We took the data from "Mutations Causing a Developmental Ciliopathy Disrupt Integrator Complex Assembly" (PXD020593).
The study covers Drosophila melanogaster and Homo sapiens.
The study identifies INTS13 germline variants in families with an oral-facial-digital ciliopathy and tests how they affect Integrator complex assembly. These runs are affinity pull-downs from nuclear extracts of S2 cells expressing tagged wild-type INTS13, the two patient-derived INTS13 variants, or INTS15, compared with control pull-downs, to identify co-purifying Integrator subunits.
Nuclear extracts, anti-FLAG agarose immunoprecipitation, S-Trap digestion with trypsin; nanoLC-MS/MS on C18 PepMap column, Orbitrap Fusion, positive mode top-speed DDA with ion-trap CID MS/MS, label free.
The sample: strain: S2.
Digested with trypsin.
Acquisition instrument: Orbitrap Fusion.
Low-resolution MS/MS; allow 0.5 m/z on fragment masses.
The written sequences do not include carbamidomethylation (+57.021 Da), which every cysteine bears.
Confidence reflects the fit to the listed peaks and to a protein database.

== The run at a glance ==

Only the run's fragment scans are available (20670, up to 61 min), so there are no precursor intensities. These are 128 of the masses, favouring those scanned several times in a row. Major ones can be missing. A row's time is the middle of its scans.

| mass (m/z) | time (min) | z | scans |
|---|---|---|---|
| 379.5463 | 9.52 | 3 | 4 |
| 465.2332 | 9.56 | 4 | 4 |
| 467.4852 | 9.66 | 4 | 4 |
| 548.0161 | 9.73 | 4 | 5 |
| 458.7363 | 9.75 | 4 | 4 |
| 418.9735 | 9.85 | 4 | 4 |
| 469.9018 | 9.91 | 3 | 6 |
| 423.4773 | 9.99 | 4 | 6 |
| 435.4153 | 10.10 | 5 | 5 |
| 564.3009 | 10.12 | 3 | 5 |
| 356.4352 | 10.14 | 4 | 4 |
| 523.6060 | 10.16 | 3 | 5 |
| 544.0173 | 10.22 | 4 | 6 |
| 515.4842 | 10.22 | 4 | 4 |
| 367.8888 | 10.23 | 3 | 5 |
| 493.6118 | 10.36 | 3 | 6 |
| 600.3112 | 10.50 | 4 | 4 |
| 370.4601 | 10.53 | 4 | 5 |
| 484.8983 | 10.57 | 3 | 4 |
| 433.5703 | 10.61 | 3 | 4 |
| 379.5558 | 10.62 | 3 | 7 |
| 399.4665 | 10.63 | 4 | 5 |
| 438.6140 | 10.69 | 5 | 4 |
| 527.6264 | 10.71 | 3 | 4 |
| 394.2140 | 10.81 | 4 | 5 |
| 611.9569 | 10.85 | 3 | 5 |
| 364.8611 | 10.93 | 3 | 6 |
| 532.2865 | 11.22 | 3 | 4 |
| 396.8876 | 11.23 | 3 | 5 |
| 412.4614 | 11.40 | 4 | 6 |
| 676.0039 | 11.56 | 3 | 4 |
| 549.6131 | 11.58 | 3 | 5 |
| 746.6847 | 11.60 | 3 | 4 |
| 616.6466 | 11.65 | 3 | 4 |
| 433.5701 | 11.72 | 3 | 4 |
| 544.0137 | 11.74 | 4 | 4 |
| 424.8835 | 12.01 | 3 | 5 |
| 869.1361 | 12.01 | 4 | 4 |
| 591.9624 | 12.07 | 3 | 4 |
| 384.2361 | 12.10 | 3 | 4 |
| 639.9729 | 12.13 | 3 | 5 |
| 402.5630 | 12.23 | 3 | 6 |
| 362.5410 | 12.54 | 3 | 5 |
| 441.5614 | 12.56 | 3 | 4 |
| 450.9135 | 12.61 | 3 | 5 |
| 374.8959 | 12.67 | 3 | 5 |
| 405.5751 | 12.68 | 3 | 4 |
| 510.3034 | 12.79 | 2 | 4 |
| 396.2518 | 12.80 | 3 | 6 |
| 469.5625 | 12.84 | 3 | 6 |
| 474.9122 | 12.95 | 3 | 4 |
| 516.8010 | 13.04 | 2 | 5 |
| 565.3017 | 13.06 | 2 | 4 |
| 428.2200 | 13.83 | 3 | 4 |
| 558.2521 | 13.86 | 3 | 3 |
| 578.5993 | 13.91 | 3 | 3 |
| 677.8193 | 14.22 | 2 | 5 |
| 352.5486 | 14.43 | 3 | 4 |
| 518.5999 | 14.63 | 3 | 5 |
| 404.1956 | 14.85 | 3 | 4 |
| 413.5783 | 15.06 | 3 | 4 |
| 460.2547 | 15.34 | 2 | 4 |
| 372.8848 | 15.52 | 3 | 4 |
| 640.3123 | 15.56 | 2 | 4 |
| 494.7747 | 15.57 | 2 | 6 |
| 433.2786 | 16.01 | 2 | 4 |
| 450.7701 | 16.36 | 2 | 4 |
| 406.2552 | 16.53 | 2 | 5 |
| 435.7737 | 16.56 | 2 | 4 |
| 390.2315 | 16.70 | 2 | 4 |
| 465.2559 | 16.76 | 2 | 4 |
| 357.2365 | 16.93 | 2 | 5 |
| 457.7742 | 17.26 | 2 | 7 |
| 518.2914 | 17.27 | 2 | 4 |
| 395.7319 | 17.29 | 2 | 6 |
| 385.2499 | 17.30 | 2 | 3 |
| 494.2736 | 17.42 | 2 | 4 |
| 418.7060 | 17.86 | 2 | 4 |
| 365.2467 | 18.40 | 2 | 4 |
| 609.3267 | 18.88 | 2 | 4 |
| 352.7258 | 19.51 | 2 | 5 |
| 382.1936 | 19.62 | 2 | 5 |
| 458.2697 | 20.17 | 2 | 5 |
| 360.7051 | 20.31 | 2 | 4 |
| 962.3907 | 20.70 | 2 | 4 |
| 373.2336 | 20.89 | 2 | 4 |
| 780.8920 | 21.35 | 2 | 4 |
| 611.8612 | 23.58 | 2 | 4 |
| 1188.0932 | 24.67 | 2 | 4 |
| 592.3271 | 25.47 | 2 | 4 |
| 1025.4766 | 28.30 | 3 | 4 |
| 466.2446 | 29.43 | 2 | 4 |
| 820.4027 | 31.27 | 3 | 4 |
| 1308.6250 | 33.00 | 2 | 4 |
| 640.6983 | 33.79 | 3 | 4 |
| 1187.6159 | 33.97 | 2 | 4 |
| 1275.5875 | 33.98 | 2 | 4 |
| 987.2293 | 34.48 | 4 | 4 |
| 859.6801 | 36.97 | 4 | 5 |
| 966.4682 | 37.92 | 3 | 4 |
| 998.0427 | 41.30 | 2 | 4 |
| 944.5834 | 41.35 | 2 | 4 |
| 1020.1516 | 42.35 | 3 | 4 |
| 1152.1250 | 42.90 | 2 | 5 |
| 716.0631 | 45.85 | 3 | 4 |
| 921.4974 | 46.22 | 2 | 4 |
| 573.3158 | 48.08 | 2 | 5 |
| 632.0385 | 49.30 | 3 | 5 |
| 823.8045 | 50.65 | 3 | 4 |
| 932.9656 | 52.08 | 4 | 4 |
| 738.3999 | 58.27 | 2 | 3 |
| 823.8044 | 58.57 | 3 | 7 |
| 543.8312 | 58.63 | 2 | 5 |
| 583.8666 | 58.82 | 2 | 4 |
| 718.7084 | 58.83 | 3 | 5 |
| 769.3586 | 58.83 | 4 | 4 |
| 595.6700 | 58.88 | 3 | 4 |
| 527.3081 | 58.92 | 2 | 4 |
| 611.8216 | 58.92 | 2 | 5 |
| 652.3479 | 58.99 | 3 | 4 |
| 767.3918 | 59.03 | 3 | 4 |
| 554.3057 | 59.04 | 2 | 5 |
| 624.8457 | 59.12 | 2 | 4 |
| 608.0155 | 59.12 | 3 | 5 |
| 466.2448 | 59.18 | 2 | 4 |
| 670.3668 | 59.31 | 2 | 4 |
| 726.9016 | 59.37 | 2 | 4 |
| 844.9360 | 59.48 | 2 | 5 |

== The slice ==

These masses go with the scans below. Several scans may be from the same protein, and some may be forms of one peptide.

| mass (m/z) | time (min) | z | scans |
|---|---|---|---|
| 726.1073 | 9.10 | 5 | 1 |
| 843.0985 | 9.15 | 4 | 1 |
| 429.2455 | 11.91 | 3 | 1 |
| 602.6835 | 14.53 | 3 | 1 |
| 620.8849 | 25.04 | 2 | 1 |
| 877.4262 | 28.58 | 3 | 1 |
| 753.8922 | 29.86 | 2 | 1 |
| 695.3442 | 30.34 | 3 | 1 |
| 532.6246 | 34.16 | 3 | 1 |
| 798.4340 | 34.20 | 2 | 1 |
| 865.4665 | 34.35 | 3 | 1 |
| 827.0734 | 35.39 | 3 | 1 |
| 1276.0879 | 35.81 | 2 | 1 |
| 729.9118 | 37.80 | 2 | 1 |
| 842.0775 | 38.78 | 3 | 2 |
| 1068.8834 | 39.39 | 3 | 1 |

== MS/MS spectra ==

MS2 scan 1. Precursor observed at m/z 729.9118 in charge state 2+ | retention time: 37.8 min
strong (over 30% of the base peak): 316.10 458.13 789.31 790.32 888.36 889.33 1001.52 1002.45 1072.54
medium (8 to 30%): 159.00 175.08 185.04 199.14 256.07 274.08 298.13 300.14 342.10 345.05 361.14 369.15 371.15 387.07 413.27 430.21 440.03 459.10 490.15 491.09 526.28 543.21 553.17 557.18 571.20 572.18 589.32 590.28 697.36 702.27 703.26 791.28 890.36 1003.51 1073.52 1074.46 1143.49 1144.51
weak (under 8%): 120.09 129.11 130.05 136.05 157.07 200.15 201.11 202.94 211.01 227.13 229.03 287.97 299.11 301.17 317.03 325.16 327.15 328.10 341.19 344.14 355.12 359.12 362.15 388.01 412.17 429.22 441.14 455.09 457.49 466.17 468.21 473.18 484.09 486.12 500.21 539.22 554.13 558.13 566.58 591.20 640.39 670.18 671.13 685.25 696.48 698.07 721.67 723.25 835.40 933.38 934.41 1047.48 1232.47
Hits:
- SDLAALVSLVESVR	99%
Protein: Anastral spindle 2, isoform A (ana2, Q9XZ31)
Interpreted peaks: 157.07 y1-H2O, 175.08 y1, 185.04 b2-H2O, 202.94 b2, 256.07 y2-H2O, 274.08 y2, 287.97 a3, 298.13 b3-H2O, 316.10 b3, 344.14 y3-NH3, 359.12 a4, 361.14 y3, 362.15 y3 13C, 369.15 b4-H2O, 387.07 b4, 388.01 b4 13C, 430.21 a5, 440.03 b5-H2O, 458.13 b5, 459.10 b5 13C, 473.18 y4-NH3, 490.15 y4, 543.21 a6, 553.17 b6-H2O, 571.20 b6, 589.32 y5, 590.28 y5 13C, 670.18 b7, 685.25 y6-NH3, 702.27 y6, 703.26 y6 13C, 789.31 y7, 790.32 y7 13C, 888.36 y8, 1001.52 y9, 1002.45 y9 13C, 1072.54 y10, 1073.52 y10 13C, 1143.49 y11, 1144.51 y11 13C

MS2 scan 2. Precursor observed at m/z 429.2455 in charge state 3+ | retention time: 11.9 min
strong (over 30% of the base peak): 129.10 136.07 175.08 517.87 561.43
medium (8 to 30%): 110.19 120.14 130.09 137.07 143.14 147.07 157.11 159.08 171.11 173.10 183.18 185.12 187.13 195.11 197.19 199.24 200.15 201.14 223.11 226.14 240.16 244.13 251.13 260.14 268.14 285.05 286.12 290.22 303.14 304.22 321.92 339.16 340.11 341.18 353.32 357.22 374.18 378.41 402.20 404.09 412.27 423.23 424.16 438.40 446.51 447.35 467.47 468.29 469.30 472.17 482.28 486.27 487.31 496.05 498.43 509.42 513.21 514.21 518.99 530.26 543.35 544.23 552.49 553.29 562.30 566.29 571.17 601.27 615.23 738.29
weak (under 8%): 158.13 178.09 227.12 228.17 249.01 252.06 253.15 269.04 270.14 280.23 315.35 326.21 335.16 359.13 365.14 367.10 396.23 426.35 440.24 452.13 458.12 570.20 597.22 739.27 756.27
Hits:
- KTIEVNAQVQR	99%
Protein: Probable cleavage and polyadenylation specificity factor subunit 2 (Cpsf100, Q9V3D6)
Interpreted peaks: 157.11 y1-H2O, 175.08 y1, 286.12 b5²⁺ or y2-NH3, 303.14 y2, 326.21 b3-NH3, 402.20 y3, 472.17 b4 or y8²⁺, 513.21 y4-NH3, 530.26 y4, 601.27 y5, 756.27 b7

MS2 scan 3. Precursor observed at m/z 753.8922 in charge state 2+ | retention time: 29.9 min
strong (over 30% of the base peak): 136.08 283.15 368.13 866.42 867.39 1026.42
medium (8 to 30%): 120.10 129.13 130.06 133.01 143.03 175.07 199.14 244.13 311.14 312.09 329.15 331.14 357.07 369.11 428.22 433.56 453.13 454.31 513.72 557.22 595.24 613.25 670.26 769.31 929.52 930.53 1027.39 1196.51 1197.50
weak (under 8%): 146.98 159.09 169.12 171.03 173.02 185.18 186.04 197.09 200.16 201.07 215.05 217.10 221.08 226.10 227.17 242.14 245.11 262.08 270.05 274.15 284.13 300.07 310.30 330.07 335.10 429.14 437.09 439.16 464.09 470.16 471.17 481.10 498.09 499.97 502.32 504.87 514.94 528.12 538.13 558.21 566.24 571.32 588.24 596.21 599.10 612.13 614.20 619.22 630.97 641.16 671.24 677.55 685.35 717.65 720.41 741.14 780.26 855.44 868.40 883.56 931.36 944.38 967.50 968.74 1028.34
Hits:
- YFGICPVLEVPGR	99%
Protein: Dosage compensation regulator mle (mle, P24785)
Interpreted peaks: 120.10 immonium F, 175.07 y1, 215.05 y2-NH3, 283.15 a2, 311.14 b2 or y3-H2O, 329.15 y3, 368.13 b3, 369.11 b3 13C, 428.22 y4, 429.14 y4 13C, 453.13 a4, 481.10 b4, 513.72 y9²⁺, 557.22 y5, 558.21 y5 13C, 613.25 a5, 641.16 b5, 670.26 y6, 671.24 y6 13C, 769.31 y7, 866.42 y8, 867.39 y8 13C, 1026.42 y9, 1027.39 y9 13C, 1196.51 y11, 1197.50 y11 13C

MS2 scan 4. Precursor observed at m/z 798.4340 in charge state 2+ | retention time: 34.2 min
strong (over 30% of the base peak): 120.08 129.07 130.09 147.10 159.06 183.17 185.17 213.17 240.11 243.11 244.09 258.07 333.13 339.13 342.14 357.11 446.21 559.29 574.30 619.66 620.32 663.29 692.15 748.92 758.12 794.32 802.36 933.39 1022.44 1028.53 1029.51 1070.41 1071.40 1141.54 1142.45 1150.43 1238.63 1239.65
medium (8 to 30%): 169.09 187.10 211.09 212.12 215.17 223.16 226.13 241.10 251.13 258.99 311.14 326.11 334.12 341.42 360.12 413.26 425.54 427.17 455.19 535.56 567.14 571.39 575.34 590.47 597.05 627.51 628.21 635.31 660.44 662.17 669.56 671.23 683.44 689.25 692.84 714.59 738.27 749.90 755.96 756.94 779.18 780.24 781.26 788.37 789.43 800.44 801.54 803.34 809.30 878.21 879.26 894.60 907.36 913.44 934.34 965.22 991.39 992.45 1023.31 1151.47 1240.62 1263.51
Hits:
- VLELAHMLDQLWK	99%
Protein: Probable cleavage and polyadenylation specificity factor subunit 2 (Cpsf100, Q9V3D6)
Interpreted peaks: 129.07 y1-H2O, 147.10 y1, 159.06 immonium W, 185.17 a2, 213.17 b2, 333.13 y2, 342.14 b3, 427.17 a4, 446.21 y3, 455.19 b4, 571.39 y9²⁺, 574.30 y4, 635.31 a6, 663.29 b6, 689.25 y5, 748.92 y12²⁺, 794.32 b7, 802.36 y6, 803.34 y6 13C, 907.36 b8, 933.39 y7, 934.34 y7 13C, 1022.44 b9, 1023.31 b9 13C, 1070.41 y8, 1071.40 y8 13C, 1141.54 y9, 1142.45 y9 13C, 1150.43 b10, 1151.47 b10 13C, 1263.51 b11

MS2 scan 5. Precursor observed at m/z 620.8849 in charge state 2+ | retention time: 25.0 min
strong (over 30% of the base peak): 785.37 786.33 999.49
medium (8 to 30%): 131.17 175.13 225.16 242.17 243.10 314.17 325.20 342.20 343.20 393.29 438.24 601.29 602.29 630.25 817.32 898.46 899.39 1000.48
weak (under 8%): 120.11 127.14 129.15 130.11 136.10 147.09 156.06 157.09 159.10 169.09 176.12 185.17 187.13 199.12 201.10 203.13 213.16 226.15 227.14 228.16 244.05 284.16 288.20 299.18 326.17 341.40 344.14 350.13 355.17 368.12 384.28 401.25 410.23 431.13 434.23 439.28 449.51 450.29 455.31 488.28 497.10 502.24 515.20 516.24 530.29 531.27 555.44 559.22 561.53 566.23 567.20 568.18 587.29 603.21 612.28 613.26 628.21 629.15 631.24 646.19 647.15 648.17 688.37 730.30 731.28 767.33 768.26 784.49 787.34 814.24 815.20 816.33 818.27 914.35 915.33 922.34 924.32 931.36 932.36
Hits:
- LQTLPTVTLVR	99%
Protein: Mediator of RNA polymerase II transcription subunit 1 (MED1, Q9VP05)
Interpreted peaks: 175.13 y1, 225.16 b2-NH3, 242.17 b2, 325.20 b3-H2O, 393.29 y7²⁺, 438.24 b4-H2O, 488.28 y4, 587.29 y5, 688.37 y6, 785.37 y7, 786.33 y7 13C, 898.46 y8, 899.39 y8 13C, 999.49 y9, 1000.48 y9 13C

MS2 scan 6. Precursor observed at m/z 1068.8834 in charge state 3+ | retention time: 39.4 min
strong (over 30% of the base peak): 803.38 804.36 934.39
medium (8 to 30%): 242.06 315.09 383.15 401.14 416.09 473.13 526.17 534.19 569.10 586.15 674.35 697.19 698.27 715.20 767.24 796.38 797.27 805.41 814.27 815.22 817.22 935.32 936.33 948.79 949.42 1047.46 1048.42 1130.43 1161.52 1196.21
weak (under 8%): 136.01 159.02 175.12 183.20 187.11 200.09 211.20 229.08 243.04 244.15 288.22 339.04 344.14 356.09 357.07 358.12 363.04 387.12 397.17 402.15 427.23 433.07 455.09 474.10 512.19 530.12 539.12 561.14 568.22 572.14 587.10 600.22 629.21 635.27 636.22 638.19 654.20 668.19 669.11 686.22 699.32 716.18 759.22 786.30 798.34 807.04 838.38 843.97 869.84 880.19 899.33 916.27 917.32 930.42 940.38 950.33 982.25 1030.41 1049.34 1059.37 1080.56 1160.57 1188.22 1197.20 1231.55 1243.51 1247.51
Hits:
- DAQTGLEVPTYAQLNQNNSLLMPATFVLR	99%
Protein: Mediator of RNA polymerase II transcription subunit 1 (MED1, Q9VP05)
Interpreted peaks: 136.01 immonium Y, 159.02 a2, 175.12 y1, 288.22 y2, 315.09 b3, 387.12 y3, 416.09 b4, 455.09 b5-H2O, 473.13 b5, 474.10 b5 13C, 534.19 y4, 569.10 b6-NH3, 586.15 b6, 635.27 y5, 697.19 b7-H2O, 715.20 b7, 716.18 b7 13C, 803.38 y7, 804.36 y7 13C, 814.27 b8, 815.22 b8 13C, 934.39 y8, 935.32 y8 13C, 1047.46 y9, 1048.42 y9 13C, 1160.57 y10, 1196.21 y21²⁺, 1247.51 y11

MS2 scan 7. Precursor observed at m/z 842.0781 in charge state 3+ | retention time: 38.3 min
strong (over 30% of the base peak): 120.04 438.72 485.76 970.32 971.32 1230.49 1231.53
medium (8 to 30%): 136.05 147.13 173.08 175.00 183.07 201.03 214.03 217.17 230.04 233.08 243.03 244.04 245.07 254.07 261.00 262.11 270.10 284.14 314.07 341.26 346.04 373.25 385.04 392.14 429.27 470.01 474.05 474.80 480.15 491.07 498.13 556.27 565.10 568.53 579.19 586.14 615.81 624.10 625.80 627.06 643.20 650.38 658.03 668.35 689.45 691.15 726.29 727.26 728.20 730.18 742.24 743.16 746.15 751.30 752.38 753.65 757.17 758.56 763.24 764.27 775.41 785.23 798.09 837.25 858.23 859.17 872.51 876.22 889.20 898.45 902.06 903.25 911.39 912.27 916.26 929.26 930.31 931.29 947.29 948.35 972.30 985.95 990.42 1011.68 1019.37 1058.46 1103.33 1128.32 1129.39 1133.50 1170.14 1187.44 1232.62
Hits:
- TSVNCSNLAVTFPYPFFVFGEK	99%
Protein: Dosage compensation regulator mle (mle, P24785)
Interpreted peaks: 120.04 immonium F, 136.05 immonium Y, 147.13 y1, 385.04 b4-NH3, 438.72 b8²⁺, 480.15 y4, 485.76 y8²⁺, 579.19 y5, 689.45 y11²⁺, 726.29 y6, 746.15 b7-NH3, 763.24 b7, 764.27 b7 13C, 858.23 b8-H2O, 876.22 b8, 947.29 b9, 970.32 y8, 971.32 y8 13C, 1133.50 y9, 1230.49 y10, 1231.53 y10 13C

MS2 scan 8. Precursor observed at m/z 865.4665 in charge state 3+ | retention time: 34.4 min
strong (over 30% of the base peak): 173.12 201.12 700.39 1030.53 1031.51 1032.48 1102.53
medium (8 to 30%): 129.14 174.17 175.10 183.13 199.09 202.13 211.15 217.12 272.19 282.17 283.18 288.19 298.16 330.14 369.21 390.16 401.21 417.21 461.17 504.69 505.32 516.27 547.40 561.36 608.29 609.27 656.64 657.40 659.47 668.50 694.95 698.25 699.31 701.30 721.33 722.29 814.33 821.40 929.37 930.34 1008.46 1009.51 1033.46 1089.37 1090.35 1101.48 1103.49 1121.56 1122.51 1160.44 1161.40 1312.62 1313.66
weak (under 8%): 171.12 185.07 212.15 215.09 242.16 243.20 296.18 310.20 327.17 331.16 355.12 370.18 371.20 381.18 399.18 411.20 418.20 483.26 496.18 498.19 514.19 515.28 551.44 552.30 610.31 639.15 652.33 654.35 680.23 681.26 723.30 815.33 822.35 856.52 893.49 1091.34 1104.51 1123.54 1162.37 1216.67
Hits:
- IGALKPALEDLITVACDNPSDILR	99%
Protein: Dosage compensation regulator mle (mle, P24785)
Interpreted peaks: 171.12 b2, 175.10 y1, 201.12 y3²⁺, 288.19 y2, 327.17 a4, 355.12 b4, 401.21 y3, 483.26 b5, 498.19 y4-H2O, 504.69 b10²⁺, 516.27 y4, 561.36 b11²⁺, 659.47 b13-H2O²⁺, 668.50 b13²⁺, 681.26 y12²⁺, 700.39 y6, 701.30 y6 13C, 814.33 y7, 815.33 y7 13C, 893.49 b9, 929.37 y8, 930.34 y8 13C, 1008.46 b10, 1009.51 b10 13C, 1031.51 b20-NH3²⁺ or b20-H2O²⁺, 1089.37 y9, 1090.35 y9 13C, 1121.56 b11, 1160.44 y10, 1161.40 y10 13C, 1216.67 b12-H2O

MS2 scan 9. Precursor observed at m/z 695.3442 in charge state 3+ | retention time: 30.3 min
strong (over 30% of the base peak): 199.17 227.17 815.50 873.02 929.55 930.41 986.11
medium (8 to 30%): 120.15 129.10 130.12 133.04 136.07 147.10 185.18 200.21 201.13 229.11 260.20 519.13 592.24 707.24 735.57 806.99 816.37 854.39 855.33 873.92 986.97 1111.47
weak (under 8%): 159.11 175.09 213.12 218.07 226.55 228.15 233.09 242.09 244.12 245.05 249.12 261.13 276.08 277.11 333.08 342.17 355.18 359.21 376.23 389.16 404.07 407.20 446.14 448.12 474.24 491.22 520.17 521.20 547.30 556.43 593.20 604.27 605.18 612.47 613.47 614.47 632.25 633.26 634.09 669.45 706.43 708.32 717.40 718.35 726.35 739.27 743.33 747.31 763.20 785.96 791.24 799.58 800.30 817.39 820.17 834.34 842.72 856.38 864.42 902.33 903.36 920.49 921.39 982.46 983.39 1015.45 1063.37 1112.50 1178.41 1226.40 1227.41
Hits:
- ILLDCGWDEKFDANFIK	99%
Protein: Probable cleavage and polyadenylation specificity factor subunit 2 (Cpsf100, Q9V3D6)
Interpreted peaks: 120.15 immonium F, 129.10 y1-H2O, 147.10 y1, 159.11 immonium W, 199.17 a2, 227.17 b2, 242.09 y2-H2O, 260.20 y2, 389.16 y3-H2O, 407.20 y3, 521.20 y4, 556.43 y9²⁺, 592.24 y5, 593.20 y5 13C, 707.24 y6, 708.32 y6 13C, 735.57 y12²⁺, 815.50 y13²⁺, 854.39 y7, 855.33 y7 13C, 873.02 y14²⁺, 929.55 y15²⁺, 982.46 y8, 983.39 y8 13C, 986.11 y16²⁺, 1111.47 y9, 1112.50 y9 13C

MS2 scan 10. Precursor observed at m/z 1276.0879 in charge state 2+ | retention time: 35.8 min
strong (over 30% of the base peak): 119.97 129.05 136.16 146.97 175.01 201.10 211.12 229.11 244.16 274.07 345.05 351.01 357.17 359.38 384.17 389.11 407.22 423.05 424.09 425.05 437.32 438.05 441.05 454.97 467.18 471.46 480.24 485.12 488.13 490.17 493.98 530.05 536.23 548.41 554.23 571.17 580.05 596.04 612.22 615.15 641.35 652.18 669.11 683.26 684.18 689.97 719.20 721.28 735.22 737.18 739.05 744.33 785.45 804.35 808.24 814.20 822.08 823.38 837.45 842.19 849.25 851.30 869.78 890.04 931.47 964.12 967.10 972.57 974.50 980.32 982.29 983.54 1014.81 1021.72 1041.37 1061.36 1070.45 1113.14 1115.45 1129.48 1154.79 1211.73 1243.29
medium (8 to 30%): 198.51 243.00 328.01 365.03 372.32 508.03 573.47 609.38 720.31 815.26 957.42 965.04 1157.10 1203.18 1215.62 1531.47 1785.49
Hits: no peptide assigned

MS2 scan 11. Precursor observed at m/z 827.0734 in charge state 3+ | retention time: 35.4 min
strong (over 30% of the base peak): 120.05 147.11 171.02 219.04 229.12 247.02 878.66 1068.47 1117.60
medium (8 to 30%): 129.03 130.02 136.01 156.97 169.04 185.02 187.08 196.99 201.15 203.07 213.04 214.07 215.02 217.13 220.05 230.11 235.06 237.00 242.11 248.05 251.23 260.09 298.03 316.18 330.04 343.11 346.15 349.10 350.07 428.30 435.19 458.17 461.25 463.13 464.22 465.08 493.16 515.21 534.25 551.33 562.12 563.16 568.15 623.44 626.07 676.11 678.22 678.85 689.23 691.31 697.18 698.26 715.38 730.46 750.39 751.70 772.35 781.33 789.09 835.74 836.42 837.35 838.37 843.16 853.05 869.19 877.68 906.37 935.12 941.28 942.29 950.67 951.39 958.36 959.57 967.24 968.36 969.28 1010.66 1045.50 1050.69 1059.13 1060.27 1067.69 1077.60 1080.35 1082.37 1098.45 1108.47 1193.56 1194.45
Hits:
- DMVDTYPDLHVILMSATIDTTK	99%
Protein: Dosage compensation regulator mle (mle, P24785)
Interpreted peaks: 129.03 y1-H2O, 136.01 immonium Y, 147.11 y1, 219.04 a2, 229.12 b2-H2O, 247.02 b2, 346.15 b3, 349.10 y3, 464.22 y4, 562.12 b5, 678.22 y6, 715.38 y13²⁺, 836.42 y8, 959.57 y17²⁺, 967.24 y9, 968.36 y9 13C, 1067.69 y19²⁺, 1080.35 y10, 1193.56 y11

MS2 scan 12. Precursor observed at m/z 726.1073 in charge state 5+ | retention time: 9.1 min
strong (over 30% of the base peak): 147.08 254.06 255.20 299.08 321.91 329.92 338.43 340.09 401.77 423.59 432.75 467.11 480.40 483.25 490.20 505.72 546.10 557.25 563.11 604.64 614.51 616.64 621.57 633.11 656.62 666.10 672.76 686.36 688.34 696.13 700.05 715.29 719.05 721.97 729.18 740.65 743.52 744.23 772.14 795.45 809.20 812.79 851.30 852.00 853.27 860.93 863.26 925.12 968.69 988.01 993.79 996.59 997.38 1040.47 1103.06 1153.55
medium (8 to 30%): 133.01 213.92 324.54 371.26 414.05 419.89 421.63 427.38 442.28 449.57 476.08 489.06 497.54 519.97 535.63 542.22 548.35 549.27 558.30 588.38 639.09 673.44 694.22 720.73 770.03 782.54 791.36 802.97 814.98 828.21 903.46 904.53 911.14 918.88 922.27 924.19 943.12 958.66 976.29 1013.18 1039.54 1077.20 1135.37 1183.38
Hits:
- RPHESSTSSSSTSGCSGSGSSMSSSASSGSSDTQKEK	99%
Protein: Mediator of RNA polymerase II transcription subunit 1 (MED1, Q9VP05)
Interpreted peaks: 147.08 y1, 254.06 b2, 633.11 y5, 694.22 b6, 918.88 b19²⁺, 922.27 y8, 924.19 y19²⁺, 996.59 y21²⁺, 1135.37 y11-H2O, 1153.55 y11

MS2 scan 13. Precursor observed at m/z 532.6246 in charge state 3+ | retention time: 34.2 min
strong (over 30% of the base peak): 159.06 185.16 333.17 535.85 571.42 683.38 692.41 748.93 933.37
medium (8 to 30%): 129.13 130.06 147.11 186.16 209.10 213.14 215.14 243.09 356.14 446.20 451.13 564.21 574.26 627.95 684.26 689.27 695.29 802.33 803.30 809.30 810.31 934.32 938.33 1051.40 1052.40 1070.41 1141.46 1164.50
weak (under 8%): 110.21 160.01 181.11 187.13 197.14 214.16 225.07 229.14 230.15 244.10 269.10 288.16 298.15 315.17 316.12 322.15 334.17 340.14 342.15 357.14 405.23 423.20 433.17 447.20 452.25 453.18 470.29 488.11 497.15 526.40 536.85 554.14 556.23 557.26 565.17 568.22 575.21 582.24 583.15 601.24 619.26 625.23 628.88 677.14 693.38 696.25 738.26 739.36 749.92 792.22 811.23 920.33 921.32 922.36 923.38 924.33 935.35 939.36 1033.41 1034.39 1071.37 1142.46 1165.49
Same neutral mass as scan 4, in a different charge state and at about the same time. Recurring here: scan 4's y4, y5, y6, y7, y8, y9, y9²⁺ and y12²⁺.
Hits:
- VLELAHMLDQLWK	99%
Protein: Probable cleavage and polyadenylation specificity factor subunit 2 (Cpsf100, Q9V3D6)
Interpreted peaks: 129.13 y1-H2O, 130.06 y1-NH3, 147.11 y1, 159.06 immonium W, 185.16 a2, 213.14 b2, 316.12 y2-NH3, 333.17 y2, 342.15 b3, 446.20 y3, 447.20 y3 13C, 535.85 y8²⁺, 556.23 y4-H2O, 557.26 y4-NH3, 571.42 y9²⁺, 574.26 y4, 575.21 y4 13C, 627.95 y10²⁺, 683.38 y11-H2O²⁺, 689.27 y5, 692.41 y11²⁺, 748.93 y12²⁺, 802.33 y6, 803.30 y6 13C, 933.37 y7, 934.32 y7 13C, 1070.41 y8, 1071.37 y8 13C, 1141.46 y9, 1142.46 y9 13C

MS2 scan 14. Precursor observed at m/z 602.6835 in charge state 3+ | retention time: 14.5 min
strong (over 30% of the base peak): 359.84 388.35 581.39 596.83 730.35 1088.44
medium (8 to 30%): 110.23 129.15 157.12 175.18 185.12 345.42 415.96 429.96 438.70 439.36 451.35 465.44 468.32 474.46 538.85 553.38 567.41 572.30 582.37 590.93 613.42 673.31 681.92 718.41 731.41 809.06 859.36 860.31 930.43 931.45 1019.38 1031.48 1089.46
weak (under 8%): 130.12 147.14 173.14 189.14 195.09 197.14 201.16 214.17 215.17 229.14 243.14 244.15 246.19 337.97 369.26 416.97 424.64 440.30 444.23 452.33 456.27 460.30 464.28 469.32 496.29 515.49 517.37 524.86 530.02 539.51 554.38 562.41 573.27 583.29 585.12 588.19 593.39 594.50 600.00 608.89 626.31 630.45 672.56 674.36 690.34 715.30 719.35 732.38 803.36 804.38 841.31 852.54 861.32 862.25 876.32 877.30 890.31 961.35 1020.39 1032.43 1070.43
Hits:
- RVIVIHGTAEGTQVVAR	99%
Protein: Probable cleavage and polyadenylation specificity factor subunit 2 (Cpsf100, Q9V3D6)
Interpreted peaks: 157.12 y1-H2O, 175.18 y1, 185.12 b3²⁺, 246.19 y2, 359.84 b6²⁺ or b10³⁺, 369.26 b3, 388.35 b7²⁺, 438.70 b8²⁺, 444.23 y4, 465.44 b9-H2O²⁺ or y9²⁺, 468.32 b4, 469.32 b4 13C, 474.46 b9²⁺, 538.85 b10²⁺, 553.38 a5, 567.41 b11²⁺, 572.30 y5, 581.39 b5, 582.37 b5 13C, 596.83 parent-H2O³⁺, 613.42 y12²⁺, 673.31 y6, 674.36 y6 13C, 681.92 b13²⁺, 718.41 b6, 730.35 y7, 859.36 y8, 860.31 y8 13C, 930.43 y9, 931.45 y9 13C, 1031.48 y10, 1032.43 y10 13C, 1088.44 y11, 1089.46 y11 13C

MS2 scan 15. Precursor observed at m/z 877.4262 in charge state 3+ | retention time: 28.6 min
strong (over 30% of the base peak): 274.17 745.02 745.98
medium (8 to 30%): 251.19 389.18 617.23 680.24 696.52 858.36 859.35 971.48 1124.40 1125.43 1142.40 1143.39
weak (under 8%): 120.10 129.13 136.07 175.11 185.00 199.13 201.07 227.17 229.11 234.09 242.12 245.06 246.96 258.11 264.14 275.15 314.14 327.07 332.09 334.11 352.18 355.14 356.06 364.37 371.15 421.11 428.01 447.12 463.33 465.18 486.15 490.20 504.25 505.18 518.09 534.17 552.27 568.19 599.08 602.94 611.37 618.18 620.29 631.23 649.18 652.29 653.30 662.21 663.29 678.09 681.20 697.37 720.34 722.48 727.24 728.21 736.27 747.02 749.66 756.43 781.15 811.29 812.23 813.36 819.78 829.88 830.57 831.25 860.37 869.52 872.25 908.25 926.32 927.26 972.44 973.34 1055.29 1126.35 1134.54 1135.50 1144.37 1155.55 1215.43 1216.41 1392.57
Hits:
- LHTISGAMDESPPCYILQIDDVR	99%
Protein: Probable cleavage and polyadenylation specificity factor subunit 2 (Cpsf100, Q9V3D6)
Interpreted peaks: 136.07 immonium Y, 175.11 y1, 251.19 b2, 274.17 y2, 334.11 b3-H2O, 352.18 b3, 371.15 y3-H2O, 389.18 y3, 465.18 b4, 504.25 y4, 552.27 b5, 617.23 y5, 618.18 y5 13C, 680.24 b7, 696.52 y11²⁺, 745.02 y12²⁺, 811.29 b8, 858.36 y7, 859.35 y7 13C, 926.32 b9, 927.26 b9 13C, 971.48 y8, 972.44 y8 13C, 1124.40 b11-H2O, 1125.43 b11-H2O 13C, 1134.54 y9, 1142.40 b11

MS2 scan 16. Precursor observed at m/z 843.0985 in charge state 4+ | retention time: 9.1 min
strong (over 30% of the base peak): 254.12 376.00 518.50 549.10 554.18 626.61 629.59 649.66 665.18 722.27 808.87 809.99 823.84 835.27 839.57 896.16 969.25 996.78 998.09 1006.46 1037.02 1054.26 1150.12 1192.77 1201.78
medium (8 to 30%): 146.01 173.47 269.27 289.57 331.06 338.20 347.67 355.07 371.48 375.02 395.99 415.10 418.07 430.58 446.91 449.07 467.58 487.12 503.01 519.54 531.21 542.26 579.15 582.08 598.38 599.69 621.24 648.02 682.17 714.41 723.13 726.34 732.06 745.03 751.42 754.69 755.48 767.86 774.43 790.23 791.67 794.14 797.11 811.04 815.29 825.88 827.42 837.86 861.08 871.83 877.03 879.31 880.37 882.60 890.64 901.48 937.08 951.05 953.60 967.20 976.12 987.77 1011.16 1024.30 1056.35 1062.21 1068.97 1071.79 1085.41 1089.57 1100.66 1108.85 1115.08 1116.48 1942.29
Compared with scan 12, this peptide measures about 257.14 Da lighter. The peaks in common include that scan's b2. Shifted by that mass: scan 12's y5 to 376.00 (y3 here), y8 to 665.18 (y6 here), y11 to 896.16 (y9 here).
Hits:
- RPHESSTSSSSTSGCSGSGSSMSSSASSGSSDTQK	99%
Protein: Mediator of RNA polymerase II transcription subunit 1 (MED1, Q9VP05)
Interpreted peaks: 254.12 b2, 289.57 y5²⁺, 347.67 b6²⁺, 376.00 y3, 503.01 b4-NH3, 579.15 a5, 648.02 y6-NH3, 665.18 y6, 722.27 y7, 837.86 b17-H2O²⁺, 839.57 y18²⁺, 890.64 b18²⁺, 896.16 y9, 967.20 y10, 969.25 b9, 996.78 b21-H2O²⁺, 1054.26 y11, 1056.35 b10, 1062.21 b22-H2O²⁺, 1071.79 y34³⁺ or b22²⁺, 1115.08 b23²⁺, 1201.78 b25²⁺

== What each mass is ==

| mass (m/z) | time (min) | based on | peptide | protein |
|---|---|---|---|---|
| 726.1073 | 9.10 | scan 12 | RPHESSTSSSSTSGCSGSGSSMSSSASSGSSDTQKEK | MED1 |
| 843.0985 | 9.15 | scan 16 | RPHESSTSSSSTSGCSGSGSSMSSSASSGSSDTQK | MED1 |
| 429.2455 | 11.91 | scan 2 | KTIEVNAQVQR | Cpsf100 |
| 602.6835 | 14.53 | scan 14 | RVIVIHGTAEGTQVVAR | Cpsf100 |
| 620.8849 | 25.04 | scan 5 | LQTLPTVTLVR | MED1 |
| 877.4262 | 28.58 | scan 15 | LHTISGAMDESPPCYILQIDDVR | Cpsf100 |
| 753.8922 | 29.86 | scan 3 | YFGICPVLEVPGR | mle |
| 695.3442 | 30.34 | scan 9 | ILLDCGWDEKFDANFIK | Cpsf100 |
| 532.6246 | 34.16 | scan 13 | VLELAHMLDQLWK | Cpsf100 |
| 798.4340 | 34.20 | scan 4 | VLELAHMLDQLWK | Cpsf100 |
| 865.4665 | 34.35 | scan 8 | IGALKPALEDLITVACDNPSDILR | mle |
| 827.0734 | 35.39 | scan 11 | DMVDTYPDLHVILMSATIDTTK | mle |
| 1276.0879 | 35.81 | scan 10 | unlabelled | - |
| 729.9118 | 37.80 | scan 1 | SDLAALVSLVESVR | ana2 |
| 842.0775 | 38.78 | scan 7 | TSVNCSNLAVTFPYPFFVFGEK | mle |
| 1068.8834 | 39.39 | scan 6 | DAQTGLEVPTYAQLNQNNSLLMPATFVLR | MED1 |

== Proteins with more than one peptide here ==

- Scans 2, 4, 9, 13, 14 and 15: 5 peptides of Probable cleavage and polyadenylation specificity factor subunit 2 (Cpsf100, Q9V3D6). These scans cover residues 7-46, 243-255, 538-548 and 571-587 of its 756 residues.
- Scans 3, 7, 8 and 11: 4 peptides of Dosage compensation regulator mle (mle, P24785). These scans cover residues 525-546, 550-562, 1034-1055 and 1108-1131 of its 1293 residues.
- Scans 5, 6, 12 and 16: 4 peptides of Mediator of RNA polymerase II transcription subunit 1 (MED1, Q9VP05). These scans cover residues 282-321 and 752-788 of its 1475 residues.